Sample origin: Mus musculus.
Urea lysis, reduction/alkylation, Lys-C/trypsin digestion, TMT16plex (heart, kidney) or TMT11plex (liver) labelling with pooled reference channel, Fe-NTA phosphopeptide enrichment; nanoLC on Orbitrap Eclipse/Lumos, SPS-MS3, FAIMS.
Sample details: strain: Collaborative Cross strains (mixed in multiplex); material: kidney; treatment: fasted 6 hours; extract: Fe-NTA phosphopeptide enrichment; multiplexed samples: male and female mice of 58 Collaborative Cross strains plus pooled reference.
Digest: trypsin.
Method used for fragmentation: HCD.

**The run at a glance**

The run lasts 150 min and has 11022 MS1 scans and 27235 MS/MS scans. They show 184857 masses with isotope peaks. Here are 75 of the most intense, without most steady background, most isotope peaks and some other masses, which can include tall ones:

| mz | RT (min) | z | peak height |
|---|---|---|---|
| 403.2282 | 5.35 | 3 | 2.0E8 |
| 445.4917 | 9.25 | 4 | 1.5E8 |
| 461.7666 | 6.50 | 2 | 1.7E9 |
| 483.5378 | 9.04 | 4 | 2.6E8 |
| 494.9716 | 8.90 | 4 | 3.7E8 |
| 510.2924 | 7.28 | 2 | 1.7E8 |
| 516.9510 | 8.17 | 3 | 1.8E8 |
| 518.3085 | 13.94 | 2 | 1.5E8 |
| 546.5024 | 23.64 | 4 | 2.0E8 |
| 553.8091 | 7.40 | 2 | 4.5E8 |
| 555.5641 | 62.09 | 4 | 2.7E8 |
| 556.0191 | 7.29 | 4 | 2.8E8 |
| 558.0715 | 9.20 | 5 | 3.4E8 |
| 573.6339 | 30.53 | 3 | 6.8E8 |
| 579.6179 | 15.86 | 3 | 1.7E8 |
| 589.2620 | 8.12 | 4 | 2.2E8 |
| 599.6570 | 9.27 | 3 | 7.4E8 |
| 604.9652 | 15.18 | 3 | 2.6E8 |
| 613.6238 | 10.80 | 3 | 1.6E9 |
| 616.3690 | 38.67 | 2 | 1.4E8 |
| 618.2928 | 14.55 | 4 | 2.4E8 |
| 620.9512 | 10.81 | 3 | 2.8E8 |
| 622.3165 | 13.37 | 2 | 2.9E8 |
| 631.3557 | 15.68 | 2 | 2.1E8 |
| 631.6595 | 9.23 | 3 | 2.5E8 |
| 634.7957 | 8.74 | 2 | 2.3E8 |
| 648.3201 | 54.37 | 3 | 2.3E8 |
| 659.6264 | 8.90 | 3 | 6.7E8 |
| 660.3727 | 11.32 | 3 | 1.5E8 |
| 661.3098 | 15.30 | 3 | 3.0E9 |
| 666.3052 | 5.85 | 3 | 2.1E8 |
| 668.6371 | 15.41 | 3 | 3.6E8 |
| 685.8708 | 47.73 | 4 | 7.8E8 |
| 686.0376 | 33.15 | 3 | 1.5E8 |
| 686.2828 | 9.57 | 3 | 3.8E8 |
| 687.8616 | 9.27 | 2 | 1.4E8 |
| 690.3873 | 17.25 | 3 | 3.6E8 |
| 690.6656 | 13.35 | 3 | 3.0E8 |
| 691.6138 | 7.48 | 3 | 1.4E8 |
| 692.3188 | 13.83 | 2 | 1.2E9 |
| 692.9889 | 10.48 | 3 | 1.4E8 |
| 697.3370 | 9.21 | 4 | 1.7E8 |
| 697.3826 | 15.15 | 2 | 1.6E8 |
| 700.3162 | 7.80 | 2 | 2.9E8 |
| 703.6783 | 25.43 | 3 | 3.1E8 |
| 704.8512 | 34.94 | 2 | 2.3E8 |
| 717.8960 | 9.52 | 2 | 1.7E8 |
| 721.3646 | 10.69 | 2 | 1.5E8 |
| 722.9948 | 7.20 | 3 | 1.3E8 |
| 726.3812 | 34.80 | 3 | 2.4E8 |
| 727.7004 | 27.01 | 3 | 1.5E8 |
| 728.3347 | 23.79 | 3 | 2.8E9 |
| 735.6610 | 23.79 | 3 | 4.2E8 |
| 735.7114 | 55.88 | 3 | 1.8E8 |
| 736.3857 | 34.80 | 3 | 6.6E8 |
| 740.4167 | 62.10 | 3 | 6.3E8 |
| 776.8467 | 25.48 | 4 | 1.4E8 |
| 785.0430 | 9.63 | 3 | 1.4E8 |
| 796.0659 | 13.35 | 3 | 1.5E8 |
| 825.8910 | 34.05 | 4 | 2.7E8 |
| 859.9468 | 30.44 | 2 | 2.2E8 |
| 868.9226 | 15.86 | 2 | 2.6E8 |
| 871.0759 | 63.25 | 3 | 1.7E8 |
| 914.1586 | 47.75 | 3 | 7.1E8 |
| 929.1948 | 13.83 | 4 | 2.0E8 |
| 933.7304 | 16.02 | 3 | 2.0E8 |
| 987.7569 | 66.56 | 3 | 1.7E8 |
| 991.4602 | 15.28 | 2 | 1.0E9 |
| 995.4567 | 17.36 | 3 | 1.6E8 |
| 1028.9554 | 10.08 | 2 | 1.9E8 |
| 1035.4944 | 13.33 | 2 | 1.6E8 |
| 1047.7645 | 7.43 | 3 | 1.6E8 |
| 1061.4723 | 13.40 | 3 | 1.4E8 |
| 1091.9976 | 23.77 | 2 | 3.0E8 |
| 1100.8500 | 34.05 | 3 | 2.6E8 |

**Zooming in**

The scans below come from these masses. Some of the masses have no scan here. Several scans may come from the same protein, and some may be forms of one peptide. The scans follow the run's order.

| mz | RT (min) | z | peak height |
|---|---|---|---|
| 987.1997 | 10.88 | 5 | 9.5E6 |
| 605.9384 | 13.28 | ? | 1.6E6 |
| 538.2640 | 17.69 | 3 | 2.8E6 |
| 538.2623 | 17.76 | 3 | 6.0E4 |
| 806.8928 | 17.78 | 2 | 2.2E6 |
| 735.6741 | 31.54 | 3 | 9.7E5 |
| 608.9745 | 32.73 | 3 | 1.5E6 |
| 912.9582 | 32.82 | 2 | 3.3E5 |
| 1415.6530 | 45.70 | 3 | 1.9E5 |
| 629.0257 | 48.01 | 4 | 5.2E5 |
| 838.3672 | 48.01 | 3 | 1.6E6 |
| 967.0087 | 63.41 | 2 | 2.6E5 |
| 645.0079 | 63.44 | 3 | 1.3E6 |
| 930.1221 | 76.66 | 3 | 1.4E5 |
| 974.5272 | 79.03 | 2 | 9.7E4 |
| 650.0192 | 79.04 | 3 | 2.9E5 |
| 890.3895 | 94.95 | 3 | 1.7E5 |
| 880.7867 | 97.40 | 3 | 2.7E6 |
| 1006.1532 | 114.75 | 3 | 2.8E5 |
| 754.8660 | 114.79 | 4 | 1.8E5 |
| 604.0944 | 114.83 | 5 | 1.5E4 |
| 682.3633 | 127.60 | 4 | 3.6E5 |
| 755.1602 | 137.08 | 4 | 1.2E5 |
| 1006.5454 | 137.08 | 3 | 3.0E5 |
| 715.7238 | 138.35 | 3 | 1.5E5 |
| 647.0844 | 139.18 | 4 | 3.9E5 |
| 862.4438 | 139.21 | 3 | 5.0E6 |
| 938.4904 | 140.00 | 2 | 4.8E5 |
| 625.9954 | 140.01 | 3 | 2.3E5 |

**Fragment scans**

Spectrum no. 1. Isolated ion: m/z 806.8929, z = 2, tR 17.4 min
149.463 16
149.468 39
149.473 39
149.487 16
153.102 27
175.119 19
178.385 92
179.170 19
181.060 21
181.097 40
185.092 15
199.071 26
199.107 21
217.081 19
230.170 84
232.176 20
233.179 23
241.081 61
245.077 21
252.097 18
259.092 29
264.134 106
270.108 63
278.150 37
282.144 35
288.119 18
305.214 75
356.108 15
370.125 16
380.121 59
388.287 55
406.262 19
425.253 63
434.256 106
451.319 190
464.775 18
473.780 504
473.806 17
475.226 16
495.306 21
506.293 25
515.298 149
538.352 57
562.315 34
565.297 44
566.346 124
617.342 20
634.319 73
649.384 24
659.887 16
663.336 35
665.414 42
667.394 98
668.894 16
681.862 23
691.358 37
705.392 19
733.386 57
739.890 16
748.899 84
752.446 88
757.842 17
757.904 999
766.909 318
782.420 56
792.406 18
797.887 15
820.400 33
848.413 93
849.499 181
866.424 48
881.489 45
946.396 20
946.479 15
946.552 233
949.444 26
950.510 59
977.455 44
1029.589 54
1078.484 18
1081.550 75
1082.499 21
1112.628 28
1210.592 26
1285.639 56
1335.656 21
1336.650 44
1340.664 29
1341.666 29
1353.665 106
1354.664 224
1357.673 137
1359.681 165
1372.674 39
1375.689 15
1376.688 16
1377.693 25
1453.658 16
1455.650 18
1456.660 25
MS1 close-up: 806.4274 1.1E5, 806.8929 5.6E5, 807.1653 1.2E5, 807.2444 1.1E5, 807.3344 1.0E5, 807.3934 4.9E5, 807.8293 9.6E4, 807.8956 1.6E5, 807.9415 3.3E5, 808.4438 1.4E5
Peak identities: [(451.319, "y1 +K(tmtpro)"), (566.346, "y2 +D"), (665.414, "y3 +V"), (752.446, "y4 +S"), (849.499, "y5 +P"), (946.552, "y6 +P"), (473.780, "y6²⁺"), (663.336, "y9²⁺ +PTT(ph)"), (217.081, "b2 +(ac)-SS"), (288.119, "b3 +A"), (464.775, "y6-H2O²⁺"), (1029.589, "y7-H3PO4"), (515.298, "y7-H3PO4²⁺"), (1210.592, "y8-H2O"), (199.071, "b2-H2O"), (270.108, "b3-H2O"), (757.904, "precursor-H3PO4²⁺"), (797.887, "precursor-H2O²⁺"), (181.097, "int(PT-H2O)"), (185.092, "int(PS)"), (199.107, "int(PT)"), (264.134, "int(PPS-H2O)"), (282.144, "int(PPS)"), (380.121, "int(PTT(ph))"), (305.214, "cleaved tag")]
Candidate sequences: {"(ac)-SSAPTT(ph)PPSVDK(tmtpro)": 0.95}
Looks chimeric with: (tmtpro)-EMS(ph)VDESK(tmtpro) (2+), giving y2 538.352, b2 565.297, y3 667.394, y4 782.420, y5 881.489, b5 946.396

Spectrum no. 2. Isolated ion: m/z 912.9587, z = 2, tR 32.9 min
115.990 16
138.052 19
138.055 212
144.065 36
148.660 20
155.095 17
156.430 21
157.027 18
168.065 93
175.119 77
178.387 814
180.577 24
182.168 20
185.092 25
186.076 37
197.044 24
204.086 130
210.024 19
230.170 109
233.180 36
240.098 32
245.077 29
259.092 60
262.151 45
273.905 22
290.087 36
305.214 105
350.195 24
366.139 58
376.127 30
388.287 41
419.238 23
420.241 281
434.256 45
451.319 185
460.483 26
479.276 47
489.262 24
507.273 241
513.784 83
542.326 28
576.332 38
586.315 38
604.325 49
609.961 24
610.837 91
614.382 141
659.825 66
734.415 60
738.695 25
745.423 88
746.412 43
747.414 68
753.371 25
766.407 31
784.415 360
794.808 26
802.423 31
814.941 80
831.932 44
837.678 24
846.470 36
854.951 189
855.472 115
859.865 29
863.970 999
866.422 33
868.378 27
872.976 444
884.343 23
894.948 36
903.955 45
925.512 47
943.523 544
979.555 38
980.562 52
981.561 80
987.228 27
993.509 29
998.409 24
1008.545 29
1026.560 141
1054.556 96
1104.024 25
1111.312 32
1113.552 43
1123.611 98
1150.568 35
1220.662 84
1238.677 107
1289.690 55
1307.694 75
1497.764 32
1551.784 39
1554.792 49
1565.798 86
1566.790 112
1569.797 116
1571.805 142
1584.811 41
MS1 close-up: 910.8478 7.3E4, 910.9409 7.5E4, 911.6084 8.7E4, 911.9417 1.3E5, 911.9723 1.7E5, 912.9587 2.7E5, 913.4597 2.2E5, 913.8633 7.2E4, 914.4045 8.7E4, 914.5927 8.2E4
Peak identities: [(451.319, "y1 +K(tmtpro)"), (614.382, "y2 +Y"), (745.423, "y3 +M"), (846.470, "y4 +T"), (943.523, "y5 +P"), (659.825, "y8²⁺ +PPT(ph)"), (420.241, "b1 +(tmtpro)-D"), (507.273, "b2 +S"), (604.325, "b3 +P"), (925.512, "y5-H2O"), (1026.560, "y6-H3PO4"), (513.784, "y6-H3PO4²⁺"), (1123.611, "y7-H3PO4"), (1220.662, "y8-H3PO4"), (610.837, "y8-H3PO4²⁺"), (1307.694, "y9-H3PO4"), (489.262, "b2-H2O"), (586.315, "b3-H2O"), (784.415, "b5-H3PO4"), (1113.552, "b8-H3PO4"), (479.276, "a2"), (576.332, "a3"), (863.970, "precursor-H3PO4²⁺"), (903.955, "precursor-H2O²⁺"), (185.092, "int(SP)"), (376.127, "int(PPT(ph))"), (305.214, "cleaved tag")]
Candidate sequences: {"(tmtpro)-DSPPT(ph)PTMYK(tmtpro)": 0.99}

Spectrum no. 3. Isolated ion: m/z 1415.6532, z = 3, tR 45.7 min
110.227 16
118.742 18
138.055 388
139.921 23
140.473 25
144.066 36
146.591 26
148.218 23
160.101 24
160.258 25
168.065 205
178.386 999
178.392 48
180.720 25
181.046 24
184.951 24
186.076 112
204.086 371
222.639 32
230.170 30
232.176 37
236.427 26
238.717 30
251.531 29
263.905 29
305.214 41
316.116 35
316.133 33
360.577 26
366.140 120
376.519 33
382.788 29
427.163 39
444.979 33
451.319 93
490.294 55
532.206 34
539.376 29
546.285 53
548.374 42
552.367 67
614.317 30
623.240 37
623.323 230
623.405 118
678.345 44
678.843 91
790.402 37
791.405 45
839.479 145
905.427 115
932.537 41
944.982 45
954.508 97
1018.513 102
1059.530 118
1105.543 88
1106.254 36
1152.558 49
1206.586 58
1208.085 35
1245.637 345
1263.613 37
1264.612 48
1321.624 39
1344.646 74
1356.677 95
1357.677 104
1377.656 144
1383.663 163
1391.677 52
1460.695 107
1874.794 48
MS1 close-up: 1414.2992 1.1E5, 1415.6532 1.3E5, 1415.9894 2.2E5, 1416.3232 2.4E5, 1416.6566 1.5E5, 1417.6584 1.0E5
Peak identities: [(451.319, "y1 +K(tmtpro)"), (552.367, "y2 +T"), (623.405, "y3 +A"), (839.479, "y5 +SE"), (954.508, "y6 +D"), (546.285, "y7²⁺ +H"), (1245.637, "y9 +PG"), (623.323, "y9²⁺"), (944.982, "y15²⁺"), (490.294, "b2 +(tmtpro)-GQ"), (790.402, "b5 +NGE"), (905.427, "b6 +D"), (1018.513, "b7 +L"), (1105.543, "b8 +S"), (1206.586, "b9 +T"), (1263.613, "b10 +G"), (1391.677, "b12 +GA"), (614.317, "y9-H2O²⁺"), (1356.677, "y10-NH3"), (678.345, "y10-H2O²⁺"), (678.843, "y10-NH3²⁺"), (1460.695, "b13-H3PO4"), (316.116, "int(EGE)"), (316.133, "int(PMS)"), (532.206, "int(PMSES)"), (623.240, "int(PGHDSE)"), (305.214, "cleaved tag"), (1264.612, "b10 iso1"), (1357.677, "y10-NH3 iso1")]
Candidate sequences: {"(tmtpro)-GQNGEDLSTGGAS(ph)PSAEGEPMSESLVQPGHDSEATK(tmtpro)": 0.70, "(tmtpro)-GQNGEDLSTGGASPS(ph)AEGEPMSESLVQPGHDSEATK(tmtpro)": 0.10, "something unlisted": 0.20}
The site of the modification is ambiguous.

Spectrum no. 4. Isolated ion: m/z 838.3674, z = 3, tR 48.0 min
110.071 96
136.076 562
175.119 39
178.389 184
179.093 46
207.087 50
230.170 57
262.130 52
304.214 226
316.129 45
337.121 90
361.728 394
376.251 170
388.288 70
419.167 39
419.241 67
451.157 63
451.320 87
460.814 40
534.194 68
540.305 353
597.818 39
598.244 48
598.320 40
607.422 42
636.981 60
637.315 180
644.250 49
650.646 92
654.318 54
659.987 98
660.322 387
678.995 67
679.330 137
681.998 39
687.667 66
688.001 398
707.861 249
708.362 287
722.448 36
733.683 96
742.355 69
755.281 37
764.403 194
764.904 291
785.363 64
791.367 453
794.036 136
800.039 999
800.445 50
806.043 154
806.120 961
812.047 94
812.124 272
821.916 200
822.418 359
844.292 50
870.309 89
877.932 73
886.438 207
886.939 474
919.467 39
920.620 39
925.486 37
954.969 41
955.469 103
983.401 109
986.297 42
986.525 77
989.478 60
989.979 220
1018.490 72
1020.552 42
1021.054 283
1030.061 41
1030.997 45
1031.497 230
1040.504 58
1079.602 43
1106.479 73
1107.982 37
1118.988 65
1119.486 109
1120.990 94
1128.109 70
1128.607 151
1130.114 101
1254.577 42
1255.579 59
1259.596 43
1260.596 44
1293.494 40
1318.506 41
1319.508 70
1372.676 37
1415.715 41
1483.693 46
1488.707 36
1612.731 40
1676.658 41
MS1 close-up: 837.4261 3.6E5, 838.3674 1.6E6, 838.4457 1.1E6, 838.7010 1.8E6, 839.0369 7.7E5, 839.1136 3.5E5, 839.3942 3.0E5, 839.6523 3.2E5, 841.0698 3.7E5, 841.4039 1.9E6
Peak identities: [(451.320, "y1 +K(tmtpro)"), (607.422, "y2 +R"), (304.214, "y2²⁺"), (722.448, "y3 +D"), (361.728, "y3²⁺"), (419.241, "y4²⁺ +D"), (1079.602, "y6 +LE"), (540.305, "y6²⁺"), (597.818, "y7²⁺ +D"), (707.861, "y9²⁺ +GY"), (764.403, "y10²⁺ +I"), (821.916, "y11²⁺ +D"), (886.438, "y12²⁺ +E"), (954.969, "y13²⁺ +H"), (337.121, "b2 +(ac)-MY"), (986.297, "b7"), (877.932, "y12-NH3²⁺"), (989.478, "y14-H3PO4²⁺"), (644.250, "b5-H3PO4"), (110.071, "imm. H"), (136.076, "imm. Y"), (598.320, "y7²⁺ iso1"), (708.362, "y9²⁺ iso1"), (764.904, "y10²⁺ iso1"), (822.418, "y11²⁺ iso1")]
Candidate sequences: {"(ac)-MYTS(ph)HEDIGYDLEDDRK(tmtpro)": 0.90, "(ac)-MYT(ph)SHEDIGYDLEDDRK(tmtpro)": 0.05}
The site of the modification is ambiguous.

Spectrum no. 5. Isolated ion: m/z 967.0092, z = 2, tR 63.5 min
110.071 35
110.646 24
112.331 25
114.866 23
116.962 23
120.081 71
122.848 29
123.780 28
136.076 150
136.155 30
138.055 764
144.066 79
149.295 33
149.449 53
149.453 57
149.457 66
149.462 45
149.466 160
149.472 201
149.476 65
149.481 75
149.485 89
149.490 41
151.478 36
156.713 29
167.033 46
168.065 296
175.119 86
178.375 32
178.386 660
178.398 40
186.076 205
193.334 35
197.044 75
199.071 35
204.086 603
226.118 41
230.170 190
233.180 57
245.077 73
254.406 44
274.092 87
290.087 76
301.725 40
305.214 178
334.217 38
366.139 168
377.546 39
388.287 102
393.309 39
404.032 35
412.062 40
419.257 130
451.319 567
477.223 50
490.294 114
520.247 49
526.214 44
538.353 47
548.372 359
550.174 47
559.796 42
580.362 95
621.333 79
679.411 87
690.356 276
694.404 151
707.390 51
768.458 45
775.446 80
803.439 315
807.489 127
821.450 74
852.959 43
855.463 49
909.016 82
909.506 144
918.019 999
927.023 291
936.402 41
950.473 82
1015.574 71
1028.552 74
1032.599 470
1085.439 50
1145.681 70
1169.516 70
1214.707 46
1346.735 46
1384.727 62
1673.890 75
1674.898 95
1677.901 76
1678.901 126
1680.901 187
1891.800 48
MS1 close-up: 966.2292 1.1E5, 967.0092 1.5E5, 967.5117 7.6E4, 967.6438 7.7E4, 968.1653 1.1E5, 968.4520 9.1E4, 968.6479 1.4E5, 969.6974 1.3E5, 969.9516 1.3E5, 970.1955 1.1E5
Peak identities: [(451.319, "y1 +K(tmtpro)"), (580.362, "y2 +E"), (694.404, "y3 +N"), (807.489, "y4 +L"), (1032.599, "y6 +PQ"), (1145.681, "y7 +L"), (419.257, "b1 +(tmtpro)-N"), (490.294, "b2 +A"), (621.333, "b3 +M"), (1015.574, "y6-NH3"), (1214.707, "y8-H3PO4"), (690.356, "b4-H3PO4"), (803.439, "b5-H3PO4"), (1028.552, "b7-H3PO4"), (1384.727, "b10-H3PO4"), (918.019, "precursor-H3PO4²⁺"), (305.214, "cleaved tag")]
Candidate sequences: {"(tmtpro)-NAMS(ph)LPQLNEK(tmtpro)": 0.99}

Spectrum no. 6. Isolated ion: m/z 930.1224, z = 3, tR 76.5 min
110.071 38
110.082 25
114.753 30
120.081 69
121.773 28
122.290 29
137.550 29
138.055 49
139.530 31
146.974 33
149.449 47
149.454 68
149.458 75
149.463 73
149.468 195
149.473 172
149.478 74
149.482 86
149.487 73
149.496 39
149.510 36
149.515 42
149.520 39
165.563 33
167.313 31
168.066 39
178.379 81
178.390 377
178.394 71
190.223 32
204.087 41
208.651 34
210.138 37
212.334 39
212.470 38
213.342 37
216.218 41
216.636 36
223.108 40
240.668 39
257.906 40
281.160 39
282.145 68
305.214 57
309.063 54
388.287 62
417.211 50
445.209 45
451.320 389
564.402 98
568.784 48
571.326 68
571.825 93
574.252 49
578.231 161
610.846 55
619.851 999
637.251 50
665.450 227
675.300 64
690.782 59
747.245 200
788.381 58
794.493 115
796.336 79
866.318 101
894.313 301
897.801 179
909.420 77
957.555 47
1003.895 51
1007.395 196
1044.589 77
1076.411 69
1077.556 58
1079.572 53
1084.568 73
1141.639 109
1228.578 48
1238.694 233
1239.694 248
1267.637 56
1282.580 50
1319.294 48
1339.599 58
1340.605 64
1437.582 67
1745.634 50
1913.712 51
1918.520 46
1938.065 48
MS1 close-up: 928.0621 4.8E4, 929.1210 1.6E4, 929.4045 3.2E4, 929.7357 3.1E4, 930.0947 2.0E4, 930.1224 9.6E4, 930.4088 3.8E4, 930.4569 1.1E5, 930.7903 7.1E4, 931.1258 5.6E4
Peak identities: [(451.320, "y1 +K(tmtpro)"), (564.402, "y2 +I"), (665.450, "y3 +T"), (794.493, "y4 +E"), (957.555, "y5 +Y"), (1044.589, "y6 +S"), (1141.639, "y7 +P"), (571.326, "y7²⁺"), (1238.694, "y8 +P"), (619.851, "y8²⁺"), (747.245, "b6"), (894.313, "b7 +F"), (1007.395, "b8 +L"), (690.782, "b12²⁺"), (1437.582, "b13 +G"), (610.846, "y8-H2O²⁺"), (578.231, "b5-H3PO4"), (796.336, "b7-H3PO4"), (909.420, "b8-H3PO4"), (1076.411, "b9-H2O"), (1282.580, "b12-H3PO4"), (1339.599, "b13-H3PO4"), (866.318, "a7"), (282.145, "int(PPS)"), (445.209, "int(PPSY)"), (574.252, "int(PPSYE)"), (675.300, "int(PPSYET)"), (110.071, "imm. H"), (120.081, "imm. F"), (305.214, "cleaved tag"), (571.825, "y7²⁺ iso1"), (1239.694, "y8 iso1"), (1340.605, "b13-H3PO4 iso1")]
Candidate sequences: {"(ac)-SHNS(ph)QAFLSTNAGLPPSYETIK(tmtpro)": 0.70, "(ac)-S(ph)HNSQAFLSTNAGLPPSYETIK(tmtpro)": 0.30}
The site of the modification is ambiguous.

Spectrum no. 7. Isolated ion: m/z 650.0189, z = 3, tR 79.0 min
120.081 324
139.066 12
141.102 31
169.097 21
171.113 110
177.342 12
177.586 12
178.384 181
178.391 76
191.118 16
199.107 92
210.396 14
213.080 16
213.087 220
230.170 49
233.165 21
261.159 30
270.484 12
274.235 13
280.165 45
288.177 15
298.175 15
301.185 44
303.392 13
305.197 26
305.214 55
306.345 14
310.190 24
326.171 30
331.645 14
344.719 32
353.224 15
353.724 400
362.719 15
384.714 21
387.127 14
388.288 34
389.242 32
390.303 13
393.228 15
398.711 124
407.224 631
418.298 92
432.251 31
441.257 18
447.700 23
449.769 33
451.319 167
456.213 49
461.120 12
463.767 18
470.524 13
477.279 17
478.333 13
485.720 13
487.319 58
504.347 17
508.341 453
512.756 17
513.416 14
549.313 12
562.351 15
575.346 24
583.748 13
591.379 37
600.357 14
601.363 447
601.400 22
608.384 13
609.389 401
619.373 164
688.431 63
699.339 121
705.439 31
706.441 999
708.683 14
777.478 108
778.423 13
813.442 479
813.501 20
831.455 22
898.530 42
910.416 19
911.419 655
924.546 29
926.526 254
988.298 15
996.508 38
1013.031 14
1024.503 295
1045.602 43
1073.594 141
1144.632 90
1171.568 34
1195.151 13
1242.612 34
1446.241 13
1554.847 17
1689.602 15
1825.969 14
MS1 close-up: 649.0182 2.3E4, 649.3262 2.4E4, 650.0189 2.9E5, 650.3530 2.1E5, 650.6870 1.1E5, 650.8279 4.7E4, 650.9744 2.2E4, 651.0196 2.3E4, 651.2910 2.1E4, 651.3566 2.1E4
Peak identities: [(451.319, "y1 +K(tmtpro)"), (508.341, "y2 +G"), (609.389, "y3 +T"), (305.197, "y3²⁺"), (706.441, "y4 +P"), (353.724, "y4²⁺"), (777.478, "y5 +A"), (389.242, "y5²⁺"), (924.546, "y6 +F"), (418.298, "b1 +(tmtpro)-L"), (699.339, "b3 +S(ph)N"), (911.419, "b5 +PD"), (1024.503, "b6 +I"), (1171.568, "b7 +F"), (1242.612, "b8 +A"), (591.379, "y3-H2O"), (688.431, "y4-H2O"), (344.719, "y4-H2O²⁺"), (487.319, "b2-H3PO4"), (601.363, "b3-H3PO4"), (813.442, "b5-H3PO4"), (926.526, "b6-H3PO4"), (1073.594, "b7-H3PO4"), (1144.632, "b8-H3PO4"), (390.303, "a1"), (996.508, "a6"), (141.102, "int(AP-CO)"), (169.097, "int(AP)"), (171.113, "int(PT-CO)"), (199.107, "int(PT)"), (213.087, "int(PD)"), (233.165, "int(IF-CO)"), (261.159, "int(IF)"), (326.171, "int(PDI)"), (120.081, "imm. F"), (305.214, "cleaved tag")]
Candidate sequences: {"(tmtpro)-LS(ph)NPDIFAPTGK(tmtpro)": 0.99}

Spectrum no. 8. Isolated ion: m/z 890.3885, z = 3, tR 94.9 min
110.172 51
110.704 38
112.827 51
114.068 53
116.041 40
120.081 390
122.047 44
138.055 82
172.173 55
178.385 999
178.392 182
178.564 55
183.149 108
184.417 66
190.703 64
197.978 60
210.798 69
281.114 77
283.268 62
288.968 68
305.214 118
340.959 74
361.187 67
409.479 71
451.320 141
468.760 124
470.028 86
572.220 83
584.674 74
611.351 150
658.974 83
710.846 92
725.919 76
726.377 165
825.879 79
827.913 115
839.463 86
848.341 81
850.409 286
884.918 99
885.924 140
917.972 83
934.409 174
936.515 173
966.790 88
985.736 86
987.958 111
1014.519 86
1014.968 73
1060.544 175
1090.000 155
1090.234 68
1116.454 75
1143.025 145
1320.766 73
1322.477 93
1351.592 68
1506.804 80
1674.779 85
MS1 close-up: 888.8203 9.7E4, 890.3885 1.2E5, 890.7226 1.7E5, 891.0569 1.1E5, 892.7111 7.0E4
Peak identities: no assignments
Candidate sequences: unassigned

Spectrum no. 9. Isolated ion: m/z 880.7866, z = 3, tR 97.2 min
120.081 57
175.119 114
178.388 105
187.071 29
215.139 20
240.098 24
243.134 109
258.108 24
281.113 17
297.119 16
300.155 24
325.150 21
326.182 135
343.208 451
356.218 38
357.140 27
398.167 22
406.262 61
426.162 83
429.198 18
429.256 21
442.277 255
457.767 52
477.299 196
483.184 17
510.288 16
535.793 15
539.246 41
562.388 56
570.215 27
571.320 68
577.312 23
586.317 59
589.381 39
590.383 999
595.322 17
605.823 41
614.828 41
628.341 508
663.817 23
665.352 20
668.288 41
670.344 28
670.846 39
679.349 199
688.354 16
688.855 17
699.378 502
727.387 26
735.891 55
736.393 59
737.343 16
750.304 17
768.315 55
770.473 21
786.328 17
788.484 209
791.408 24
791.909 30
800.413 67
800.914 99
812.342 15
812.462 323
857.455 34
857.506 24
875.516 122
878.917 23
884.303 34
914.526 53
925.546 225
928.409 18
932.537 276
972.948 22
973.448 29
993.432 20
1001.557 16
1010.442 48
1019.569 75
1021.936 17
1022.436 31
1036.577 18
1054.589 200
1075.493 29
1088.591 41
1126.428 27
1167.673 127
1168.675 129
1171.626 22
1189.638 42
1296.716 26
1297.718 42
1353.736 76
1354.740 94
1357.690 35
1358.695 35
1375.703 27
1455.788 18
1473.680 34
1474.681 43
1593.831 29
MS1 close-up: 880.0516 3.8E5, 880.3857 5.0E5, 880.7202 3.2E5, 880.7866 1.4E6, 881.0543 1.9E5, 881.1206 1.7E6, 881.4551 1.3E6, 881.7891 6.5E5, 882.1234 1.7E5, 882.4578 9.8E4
Peak identities: [(175.119, "y1 +R"), (343.208, "y3 +PA"), (442.277, "y4 +V"), (571.320, "y5 +E"), (628.341, "y6 +G"), (699.378, "y7 +A"), (812.462, "y8 +L"), (925.546, "y9 +L"), (1054.589, "y10 +E"), (1167.673, "y11 +L"), (1296.716, "y12 +E"), (1353.736, "y13 +G"), (406.262, "b1 +(tmtpro)-T"), (477.299, "b2 +A"), (590.383, "b3 +L"), (788.484, "b5 +PT"), (875.516, "b6 +S"), (932.537, "b7 +G"), (1019.569, "b8 +S"), (1473.680, "b12"), (326.182, "y3-NH3"), (1036.577, "y10-H2O"), (770.473, "b5-H2O"), (857.506, "b6-H2O"), (914.526, "b7-H2O"), (1001.557, "b8-H2O"), (1088.591, "b9-H3PO4"), (1189.638, "b10-H3PO4"), (1375.703, "b12-H3PO4"), (562.388, "a3"), (187.071, "int(GE)"), (215.139, "int(EL-CO)"), (240.098, "int(AGE-H2O)"), (243.134, "int(EL)"), (258.108, "int(AGE)"), (300.155, "int(GEL)"), (356.218, "int(LEL)"), (429.198, "int(GELE)"), (1168.675, "y11 iso1"), (1354.740, "y13 iso1"), (1474.681, "b12 iso1")]
Candidate sequences: {"(tmtpro)-TALPTSGSS(ph)TGELELLAGEVPAR": 0.85, "(tmtpro)-TALPTSGSST(ph)GELELLAGEVPAR": 0.15}
The site of the modification is ambiguous.

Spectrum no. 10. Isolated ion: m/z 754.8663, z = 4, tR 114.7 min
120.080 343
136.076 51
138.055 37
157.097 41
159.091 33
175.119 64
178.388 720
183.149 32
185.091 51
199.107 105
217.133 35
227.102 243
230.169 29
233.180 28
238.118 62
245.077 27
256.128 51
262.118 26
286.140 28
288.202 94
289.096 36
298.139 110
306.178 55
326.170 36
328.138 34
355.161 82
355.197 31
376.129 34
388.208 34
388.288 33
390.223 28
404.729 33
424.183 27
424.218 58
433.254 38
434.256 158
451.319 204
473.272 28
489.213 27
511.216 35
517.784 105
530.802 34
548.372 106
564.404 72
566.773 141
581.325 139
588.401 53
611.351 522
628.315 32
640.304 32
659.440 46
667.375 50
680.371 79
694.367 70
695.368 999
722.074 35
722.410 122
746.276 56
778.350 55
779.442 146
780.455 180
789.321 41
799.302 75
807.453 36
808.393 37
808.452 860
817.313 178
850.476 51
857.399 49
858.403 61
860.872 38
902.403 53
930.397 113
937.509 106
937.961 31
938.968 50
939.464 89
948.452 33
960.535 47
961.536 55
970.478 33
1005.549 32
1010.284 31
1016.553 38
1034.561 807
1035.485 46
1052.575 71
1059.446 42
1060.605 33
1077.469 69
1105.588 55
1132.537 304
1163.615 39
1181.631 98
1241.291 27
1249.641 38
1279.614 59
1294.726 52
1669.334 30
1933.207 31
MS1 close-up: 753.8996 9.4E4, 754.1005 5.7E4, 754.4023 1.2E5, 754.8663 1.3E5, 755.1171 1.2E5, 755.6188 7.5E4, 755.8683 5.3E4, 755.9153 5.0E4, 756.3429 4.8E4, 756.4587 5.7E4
Peak identities: [(175.119, "y1 +R"), (288.202, "y2 +L"), (611.351, "y5 +PPE"), (306.178, "y5²⁺"), (778.350, "y6 +S(ph)"), (948.452, "y8 +AV"), (1035.485, "y9 +S"), (1132.537, "y10 +P"), (566.773, "y10²⁺"), (1279.614, "y11 +F"), (640.304, "y11²⁺"), (434.256, "b1 +(tmtpro)-E"), (581.325, "b2 +F"), (695.368, "b3 +N"), (808.452, "b4 +I"), (1105.588, "b7 +PEA"), (1249.641, "b9 +GS"), (680.371, "y6-H3PO4"), (779.442, "y7-H3PO4"), (390.223, "y7-H3PO4²⁺"), (850.476, "y8-H3PO4"), (937.509, "y9-H3PO4"), (517.784, "y10-H3PO4²⁺"), (1181.631, "y11-H3PO4"), (667.375, "a3"), (780.455, "a4"), (157.097, "int(PS-CO)"), (185.091, "int(PS)"), (199.107, "int(PE-CO)"), (227.102, "int(PE)"), (238.118, "int(PSA-H2O)"), (256.128, "int(PSA)"), (262.118, "int(FN)"), (289.096, "int(C(cam)GA)"), (298.139, "int(PEA)"), (355.161, "int(PEAG)"), (355.197, "int(PSAV)"), (376.129, "int(SC(cam)GA)"), (120.080, "imm. F")]
Candidate sequences: {"(tmtpro)-EFNIPEAGSSC(cam)GALFPSAVS(ph)PPELR": 0.98}

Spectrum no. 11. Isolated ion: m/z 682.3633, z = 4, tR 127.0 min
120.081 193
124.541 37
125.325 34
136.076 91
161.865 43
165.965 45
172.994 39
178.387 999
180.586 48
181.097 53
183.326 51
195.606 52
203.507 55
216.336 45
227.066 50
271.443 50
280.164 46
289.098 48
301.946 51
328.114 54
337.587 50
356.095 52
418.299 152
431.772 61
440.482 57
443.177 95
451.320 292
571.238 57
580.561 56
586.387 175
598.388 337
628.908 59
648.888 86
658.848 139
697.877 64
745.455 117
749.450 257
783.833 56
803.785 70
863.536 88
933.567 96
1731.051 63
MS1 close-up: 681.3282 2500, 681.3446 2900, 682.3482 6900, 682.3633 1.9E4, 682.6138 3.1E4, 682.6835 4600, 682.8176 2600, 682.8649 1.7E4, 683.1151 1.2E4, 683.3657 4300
Peak identities: [(451.320, "y1 +K(tmtpro)"), (598.388, "y2 +F"), (745.455, "y3 +F"), (418.299, "b1 +(tmtpro)-L"), (586.387, "b3 +PA"), (749.450, "b4 +Y"), (933.567, "b6 +LA"), (443.177, "int(PTED)"), (571.238, "int(PTEDQ)"), (120.081, "imm. F"), (136.076, "imm. Y")]
Candidate sequences: {"(tmtpro)-LPAYLATS(ph)PIPTEDQFFK(tmtpro)": 0.75, "(tmtpro)-LPAYLATSPIPT(ph)EDQFFK(tmtpro)": 0.05, "(tmtpro)-LPAYLAT(ph)SPIPTEDQFFK(tmtpro)": 0.05}
The site of the modification is ambiguous.

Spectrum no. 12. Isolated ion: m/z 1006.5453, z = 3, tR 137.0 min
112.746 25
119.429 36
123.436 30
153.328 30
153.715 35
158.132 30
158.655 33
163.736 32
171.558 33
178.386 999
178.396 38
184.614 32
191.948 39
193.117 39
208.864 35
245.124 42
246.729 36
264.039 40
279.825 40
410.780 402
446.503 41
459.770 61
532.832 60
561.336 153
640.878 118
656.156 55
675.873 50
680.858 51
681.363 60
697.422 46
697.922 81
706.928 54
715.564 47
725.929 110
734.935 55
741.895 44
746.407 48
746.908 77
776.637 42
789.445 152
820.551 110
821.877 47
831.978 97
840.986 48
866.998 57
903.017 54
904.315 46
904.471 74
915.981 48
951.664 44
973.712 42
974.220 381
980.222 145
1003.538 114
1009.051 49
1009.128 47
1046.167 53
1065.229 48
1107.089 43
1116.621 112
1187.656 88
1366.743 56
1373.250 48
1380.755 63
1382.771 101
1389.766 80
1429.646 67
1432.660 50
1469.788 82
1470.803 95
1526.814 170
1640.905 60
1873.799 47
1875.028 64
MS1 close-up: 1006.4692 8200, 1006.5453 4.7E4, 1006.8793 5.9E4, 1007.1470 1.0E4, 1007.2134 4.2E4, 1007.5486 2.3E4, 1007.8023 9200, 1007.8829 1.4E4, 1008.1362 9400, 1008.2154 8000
Peak identities: [(561.336, "y5"), (789.445, "y7 +LD"), (904.471, "y8 +D"), (1003.538, "y9 +V"), (1116.621, "y10 +L"), (1187.656, "y11 +A"), (1469.788, "y14 +PNA"), (1526.814, "y15 +G"), (459.770, "b2²⁺ +(tmtpro)-K(tmtpro)T(ph)"), (746.407, "b7²⁺"), (915.981, "b11²⁺"), (245.124, "y2-NH3"), (820.551, "b2-H3PO4"), (410.780, "b2-H3PO4²⁺"), (640.878, "b6-H3PO4²⁺"), (680.858, "b6-H2O²⁺"), (697.422, "b7-H3PO4²⁺"), (725.929, "b8-H3PO4²⁺"), (866.998, "b11-H3PO4²⁺"), (681.363, "b6-H2O²⁺ iso1"), (746.908, "b7²⁺ iso1"), (1470.803, "y14 iso1")]
Candidate sequences: {"(tmtpro)-K(tmtpro)T(ph)PESFLGPNAALVDLDSLVSR": 0.95}

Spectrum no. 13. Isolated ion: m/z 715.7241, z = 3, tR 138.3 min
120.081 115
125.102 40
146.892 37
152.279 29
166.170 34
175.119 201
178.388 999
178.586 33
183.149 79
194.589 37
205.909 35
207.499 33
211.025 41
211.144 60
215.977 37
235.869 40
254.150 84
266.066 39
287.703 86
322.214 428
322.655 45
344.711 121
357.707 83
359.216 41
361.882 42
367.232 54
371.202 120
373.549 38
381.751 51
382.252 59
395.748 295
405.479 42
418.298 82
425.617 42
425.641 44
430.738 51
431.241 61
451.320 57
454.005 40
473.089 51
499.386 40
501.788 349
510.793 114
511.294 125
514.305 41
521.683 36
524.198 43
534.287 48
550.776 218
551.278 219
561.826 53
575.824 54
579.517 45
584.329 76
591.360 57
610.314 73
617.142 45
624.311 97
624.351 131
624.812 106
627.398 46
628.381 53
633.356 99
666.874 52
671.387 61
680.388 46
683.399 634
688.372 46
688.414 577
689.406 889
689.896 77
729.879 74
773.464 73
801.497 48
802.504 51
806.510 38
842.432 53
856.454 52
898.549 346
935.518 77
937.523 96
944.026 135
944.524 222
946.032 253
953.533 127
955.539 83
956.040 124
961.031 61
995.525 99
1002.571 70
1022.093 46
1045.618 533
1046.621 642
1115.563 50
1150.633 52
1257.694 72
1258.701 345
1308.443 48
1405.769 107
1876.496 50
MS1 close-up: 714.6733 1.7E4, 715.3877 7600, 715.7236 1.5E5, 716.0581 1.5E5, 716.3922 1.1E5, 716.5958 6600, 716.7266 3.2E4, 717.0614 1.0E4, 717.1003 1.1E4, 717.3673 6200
Peak identities: [(175.119, "y1 +R"), (591.360, "y5"), (688.414, "y6 +P"), (344.711, "y6²⁺"), (801.497, "y7 +I"), (898.549, "y8 +P"), (1045.618, "y9 +F"), (1257.694, "y11 +PD"), (418.298, "b1 +(tmtpro)-I"), (287.703, "b2²⁺ +R"), (371.202, "b3²⁺ +S(ph)"), (550.776, "b6²⁺ +FPD"), (624.311, "b7²⁺ +F"), (671.387, "y6-NH3"), (322.214, "b3-H3PO4²⁺"), (395.748, "b4-H3PO4²⁺"), (1002.571, "b6-H3PO4"), (501.788, "b6-H3PO4²⁺"), (680.388, "b9-H3PO4²⁺"), (254.150, "int(PGV)"), (367.232, "int(IPGV)"), (514.305, "int(PGVLF)"), (120.081, "imm. F"), (551.278, "b6²⁺ iso1"), (624.812, "b7²⁺ iso1"), (1046.621, "y9 iso1")]
Candidate sequences: {"(tmtpro)-IRS(ph)FPDFPIPGVLFR": 0.99}

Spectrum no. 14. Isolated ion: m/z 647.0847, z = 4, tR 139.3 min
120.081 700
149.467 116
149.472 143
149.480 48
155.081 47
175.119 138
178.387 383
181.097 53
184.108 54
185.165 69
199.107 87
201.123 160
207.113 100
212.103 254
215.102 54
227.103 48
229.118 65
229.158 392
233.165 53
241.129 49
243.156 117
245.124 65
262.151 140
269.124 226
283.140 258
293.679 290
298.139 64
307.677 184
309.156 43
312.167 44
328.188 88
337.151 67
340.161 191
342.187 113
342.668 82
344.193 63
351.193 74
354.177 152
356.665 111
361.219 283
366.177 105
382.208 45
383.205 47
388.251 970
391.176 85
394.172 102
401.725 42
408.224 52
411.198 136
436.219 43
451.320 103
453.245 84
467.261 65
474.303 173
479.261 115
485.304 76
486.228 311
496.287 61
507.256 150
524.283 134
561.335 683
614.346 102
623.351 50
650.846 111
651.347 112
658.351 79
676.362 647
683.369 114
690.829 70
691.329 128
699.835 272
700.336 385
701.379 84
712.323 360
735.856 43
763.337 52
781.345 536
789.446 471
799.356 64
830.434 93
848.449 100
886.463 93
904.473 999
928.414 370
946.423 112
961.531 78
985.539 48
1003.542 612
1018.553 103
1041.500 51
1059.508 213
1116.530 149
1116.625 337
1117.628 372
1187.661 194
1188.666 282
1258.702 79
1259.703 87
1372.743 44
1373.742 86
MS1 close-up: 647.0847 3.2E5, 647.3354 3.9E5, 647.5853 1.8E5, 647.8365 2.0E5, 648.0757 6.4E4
Compared with scan 12, this peptide measures about 432.30 Da lighter. The peaks in common include scan 12's y5, y7, y8, y9, y10 and y11.
Peak identities: [(175.119, "y1 +R"), (262.151, "y2 +S"), (361.219, "y3 +V"), (474.303, "y4 +L"), (561.335, "y5 +S"), (676.362, "y6 +D"), (789.446, "y7 +L"), (904.473, "y8 +D"), (1003.542, "y9 +V"), (1116.625, "y10 +L"), (1187.661, "y11 +A"), (1258.702, "y12 +A"), (1372.743, "y13 +N"), (486.228, "b1 +(tmtpro)-T(ph)"), (712.323, "b3 +PE"), (799.356, "b4 +S"), (946.423, "b5 +F"), (1059.508, "b6 +L"), (1116.530, "b7 +G"), (245.124, "y2-NH3"), (344.193, "y3-NH3"), (658.351, "y6-H2O"), (886.463, "y8-H2O"), (985.539, "y9-H2O"), (485.304, "b2-H3PO4"), (614.346, "b3-H3PO4"), (701.379, "b4-H3PO4"), (781.345, "b4-H2O"), (848.449, "b5-H3PO4"), (928.414, "b5-H2O"), (961.531, "b6-H3PO4"), (1041.500, "b6-H2O"), (1018.553, "b7-H3PO4"), (155.081, "int(GP)"), (184.108, "int(PN-CO)"), (199.107, "int(PE-CO)"), (201.123, "int(SL)"), (212.103, "int(PN)"), (215.102, "int(VD)"), (227.103, "int(PE)"), (229.118, "int(DL)"), (269.124, "int(GPN)"), (283.140, "int(PNA)"), (328.188, "int(LVD)"), (340.161, "int(GPNA)"), (354.177, "int(PNAA)"), (382.208, "int(LGPN)"), (467.261, "int(PNAAL)"), (120.081, "imm. F"), (1117.628, "y10 iso1"), (1188.666, "y11 iso1"), (1259.703, "y12 iso1")]
Candidate sequences: {"(tmtpro)-T(ph)PESFLGPNAALVDLDSLVSR": 0.99}

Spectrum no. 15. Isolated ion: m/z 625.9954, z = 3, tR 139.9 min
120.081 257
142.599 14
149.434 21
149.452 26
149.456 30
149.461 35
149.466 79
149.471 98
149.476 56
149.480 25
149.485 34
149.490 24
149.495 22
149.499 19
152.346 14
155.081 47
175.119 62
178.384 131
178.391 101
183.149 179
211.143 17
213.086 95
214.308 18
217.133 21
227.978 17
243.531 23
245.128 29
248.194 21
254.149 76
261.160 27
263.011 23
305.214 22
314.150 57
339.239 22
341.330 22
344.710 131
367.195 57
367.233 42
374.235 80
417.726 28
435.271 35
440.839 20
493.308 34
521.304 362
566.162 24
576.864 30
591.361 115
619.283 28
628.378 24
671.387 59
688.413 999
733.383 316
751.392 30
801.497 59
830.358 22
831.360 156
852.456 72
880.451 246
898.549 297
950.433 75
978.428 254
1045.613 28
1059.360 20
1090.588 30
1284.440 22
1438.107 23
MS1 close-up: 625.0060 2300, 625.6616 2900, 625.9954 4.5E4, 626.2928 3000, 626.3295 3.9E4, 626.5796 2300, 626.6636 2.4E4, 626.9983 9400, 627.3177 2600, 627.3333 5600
Relative to scan 13, this peptide measures about 269.19 Da lighter. Recurring here: that scan's y1, y5, y6, y6²⁺, y7, y8 and y9.
Peak identities: [(175.119, "y1 +R"), (435.271, "y3 +LF"), (591.361, "y5 +GV"), (688.413, "y6 +P"), (344.710, "y6²⁺"), (801.497, "y7 +I"), (898.549, "y8 +P"), (1045.613, "y9 +F"), (619.283, "b2 +(tmtpro)-S(ph)F"), (831.360, "b4 +PD"), (978.428, "b5 +F"), (671.387, "y6-NH3"), (521.304, "b2-H3PO4"), (733.383, "b4-H3PO4"), (880.451, "b5-H3PO4"), (1090.588, "b7-H3PO4"), (950.433, "a5"), (155.081, "int(PG)"), (183.149, "int(PI-CO)"), (211.143, "int(PI)"), (213.086, "int(PD)"), (217.133, "int(FP-CO)"), (245.128, "int(FP)"), (254.149, "int(PGV)"), (261.160, "int(LF)"), (367.233, "int(IPGV)"), (120.081, "imm. F"), (305.214, "cleaved tag")]
Candidate sequences: {"(tmtpro)-S(ph)FPDFPIPGVLFR": 0.99}

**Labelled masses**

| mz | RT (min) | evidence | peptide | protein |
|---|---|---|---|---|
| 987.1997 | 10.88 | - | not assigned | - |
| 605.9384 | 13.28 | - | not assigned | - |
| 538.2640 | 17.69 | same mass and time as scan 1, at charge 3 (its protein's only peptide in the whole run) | (ac)-SSAPTT(ph)PPSVDK(tmtpro) | Ppp2r5e (rests on one peptide) |
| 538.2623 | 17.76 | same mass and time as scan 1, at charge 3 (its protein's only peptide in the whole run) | (ac)-SSAPTT(ph)PPSVDK(tmtpro) | Ppp2r5e (rests on one peptide) |
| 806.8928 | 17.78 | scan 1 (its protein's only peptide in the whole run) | (ac)-SSAPTT(ph)PPSVDK(tmtpro) | Ppp2r5e (rests on one peptide) |
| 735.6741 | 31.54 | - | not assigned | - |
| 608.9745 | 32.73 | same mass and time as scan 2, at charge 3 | (tmtpro)-DSPPT(ph)PTMYK(tmtpro) | Zdhhc5 |
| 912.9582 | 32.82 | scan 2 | (tmtpro)-DSPPT(ph)PTMYK(tmtpro) | Zdhhc5 |
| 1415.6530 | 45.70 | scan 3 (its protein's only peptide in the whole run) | (tmtpro)-GQNGEDLSTGGAS(ph)PSAEGEPMSESLVQPGHDSEATK(tmtpro) (uncertain) | Hexim1, if the peptide is right (rests on one peptide) |
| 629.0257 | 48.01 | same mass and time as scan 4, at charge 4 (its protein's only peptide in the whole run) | (ac)-MYTS(ph)HEDIGYDLEDDRK(tmtpro) (site uncertain) | Slc16a14 (rests on one peptide) |
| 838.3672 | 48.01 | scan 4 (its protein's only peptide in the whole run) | (ac)-MYTS(ph)HEDIGYDLEDDRK(tmtpro) (site uncertain) | Slc16a14 (rests on one peptide) |
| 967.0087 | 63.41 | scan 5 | (tmtpro)-NAMS(ph)LPQLNEK(tmtpro) | Cdc42ep4 |
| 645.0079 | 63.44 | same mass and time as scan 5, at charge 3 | (tmtpro)-NAMS(ph)LPQLNEK(tmtpro) | Cdc42ep4 |
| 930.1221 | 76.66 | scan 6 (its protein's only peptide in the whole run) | (ac)-SHNS(ph)QAFLSTNAGLPPSYETIK(tmtpro) (site uncertain) | Ifitm2 (rests on one peptide) |
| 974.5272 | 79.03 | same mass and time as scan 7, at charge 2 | (tmtpro)-LS(ph)NPDIFAPTGK(tmtpro) | Mast2 |
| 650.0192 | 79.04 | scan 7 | (tmtpro)-LS(ph)NPDIFAPTGK(tmtpro) | Mast2 |
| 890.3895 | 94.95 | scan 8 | not assigned | - |
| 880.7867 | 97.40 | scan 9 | (tmtpro)-TALPTSGSS(ph)TGELELLAGEVPAR (site uncertain) | Epn1 |
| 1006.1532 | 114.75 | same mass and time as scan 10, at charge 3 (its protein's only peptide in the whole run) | (tmtpro)-EFNIPEAGSSC(cam)GALFPSAVS(ph)PPELR | Trpm7 (rests on one peptide) |
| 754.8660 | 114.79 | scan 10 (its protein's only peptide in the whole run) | (tmtpro)-EFNIPEAGSSC(cam)GALFPSAVS(ph)PPELR | Trpm7 (rests on one peptide) |
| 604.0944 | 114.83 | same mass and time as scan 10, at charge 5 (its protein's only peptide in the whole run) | (tmtpro)-EFNIPEAGSSC(cam)GALFPSAVS(ph)PPELR | Trpm7 (rests on one peptide) |
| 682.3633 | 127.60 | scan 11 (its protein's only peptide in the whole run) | (tmtpro)-LPAYLATS(ph)PIPTEDQFFK(tmtpro) (site uncertain) | Lpin2 (rests on one peptide) |
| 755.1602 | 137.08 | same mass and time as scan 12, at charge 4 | (tmtpro)-K(tmtpro)T(ph)PESFLGPNAALVDLDSLVSR | Epn1 |
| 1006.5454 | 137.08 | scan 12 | (tmtpro)-K(tmtpro)T(ph)PESFLGPNAALVDLDSLVSR | Epn1 |
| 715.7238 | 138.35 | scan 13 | (tmtpro)-IRS(ph)FPDFPIPGVLFR | Aprt |
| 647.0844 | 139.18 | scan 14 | (tmtpro)-T(ph)PESFLGPNAALVDLDSLVSR | Epn1 |
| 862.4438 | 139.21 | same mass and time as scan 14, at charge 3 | (tmtpro)-T(ph)PESFLGPNAALVDLDSLVSR | Epn1 |
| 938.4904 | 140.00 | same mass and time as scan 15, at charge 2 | (tmtpro)-S(ph)FPDFPIPGVLFR | Aprt |
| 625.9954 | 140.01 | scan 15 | (tmtpro)-S(ph)FPDFPIPGVLFR | Aprt |

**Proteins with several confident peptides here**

- Scans 9, 12 and 14: 3 peptides of Epsin-1 (Epn1, Q80VP1). These scans cover residues 411-433 and 468-489 of its 575 residues.
- Scans 13 and 15: 2 peptides of Adenine phosphoribosyltransferase (Aprt, P08030). These scans cover residues 13-27 of its 180 residues.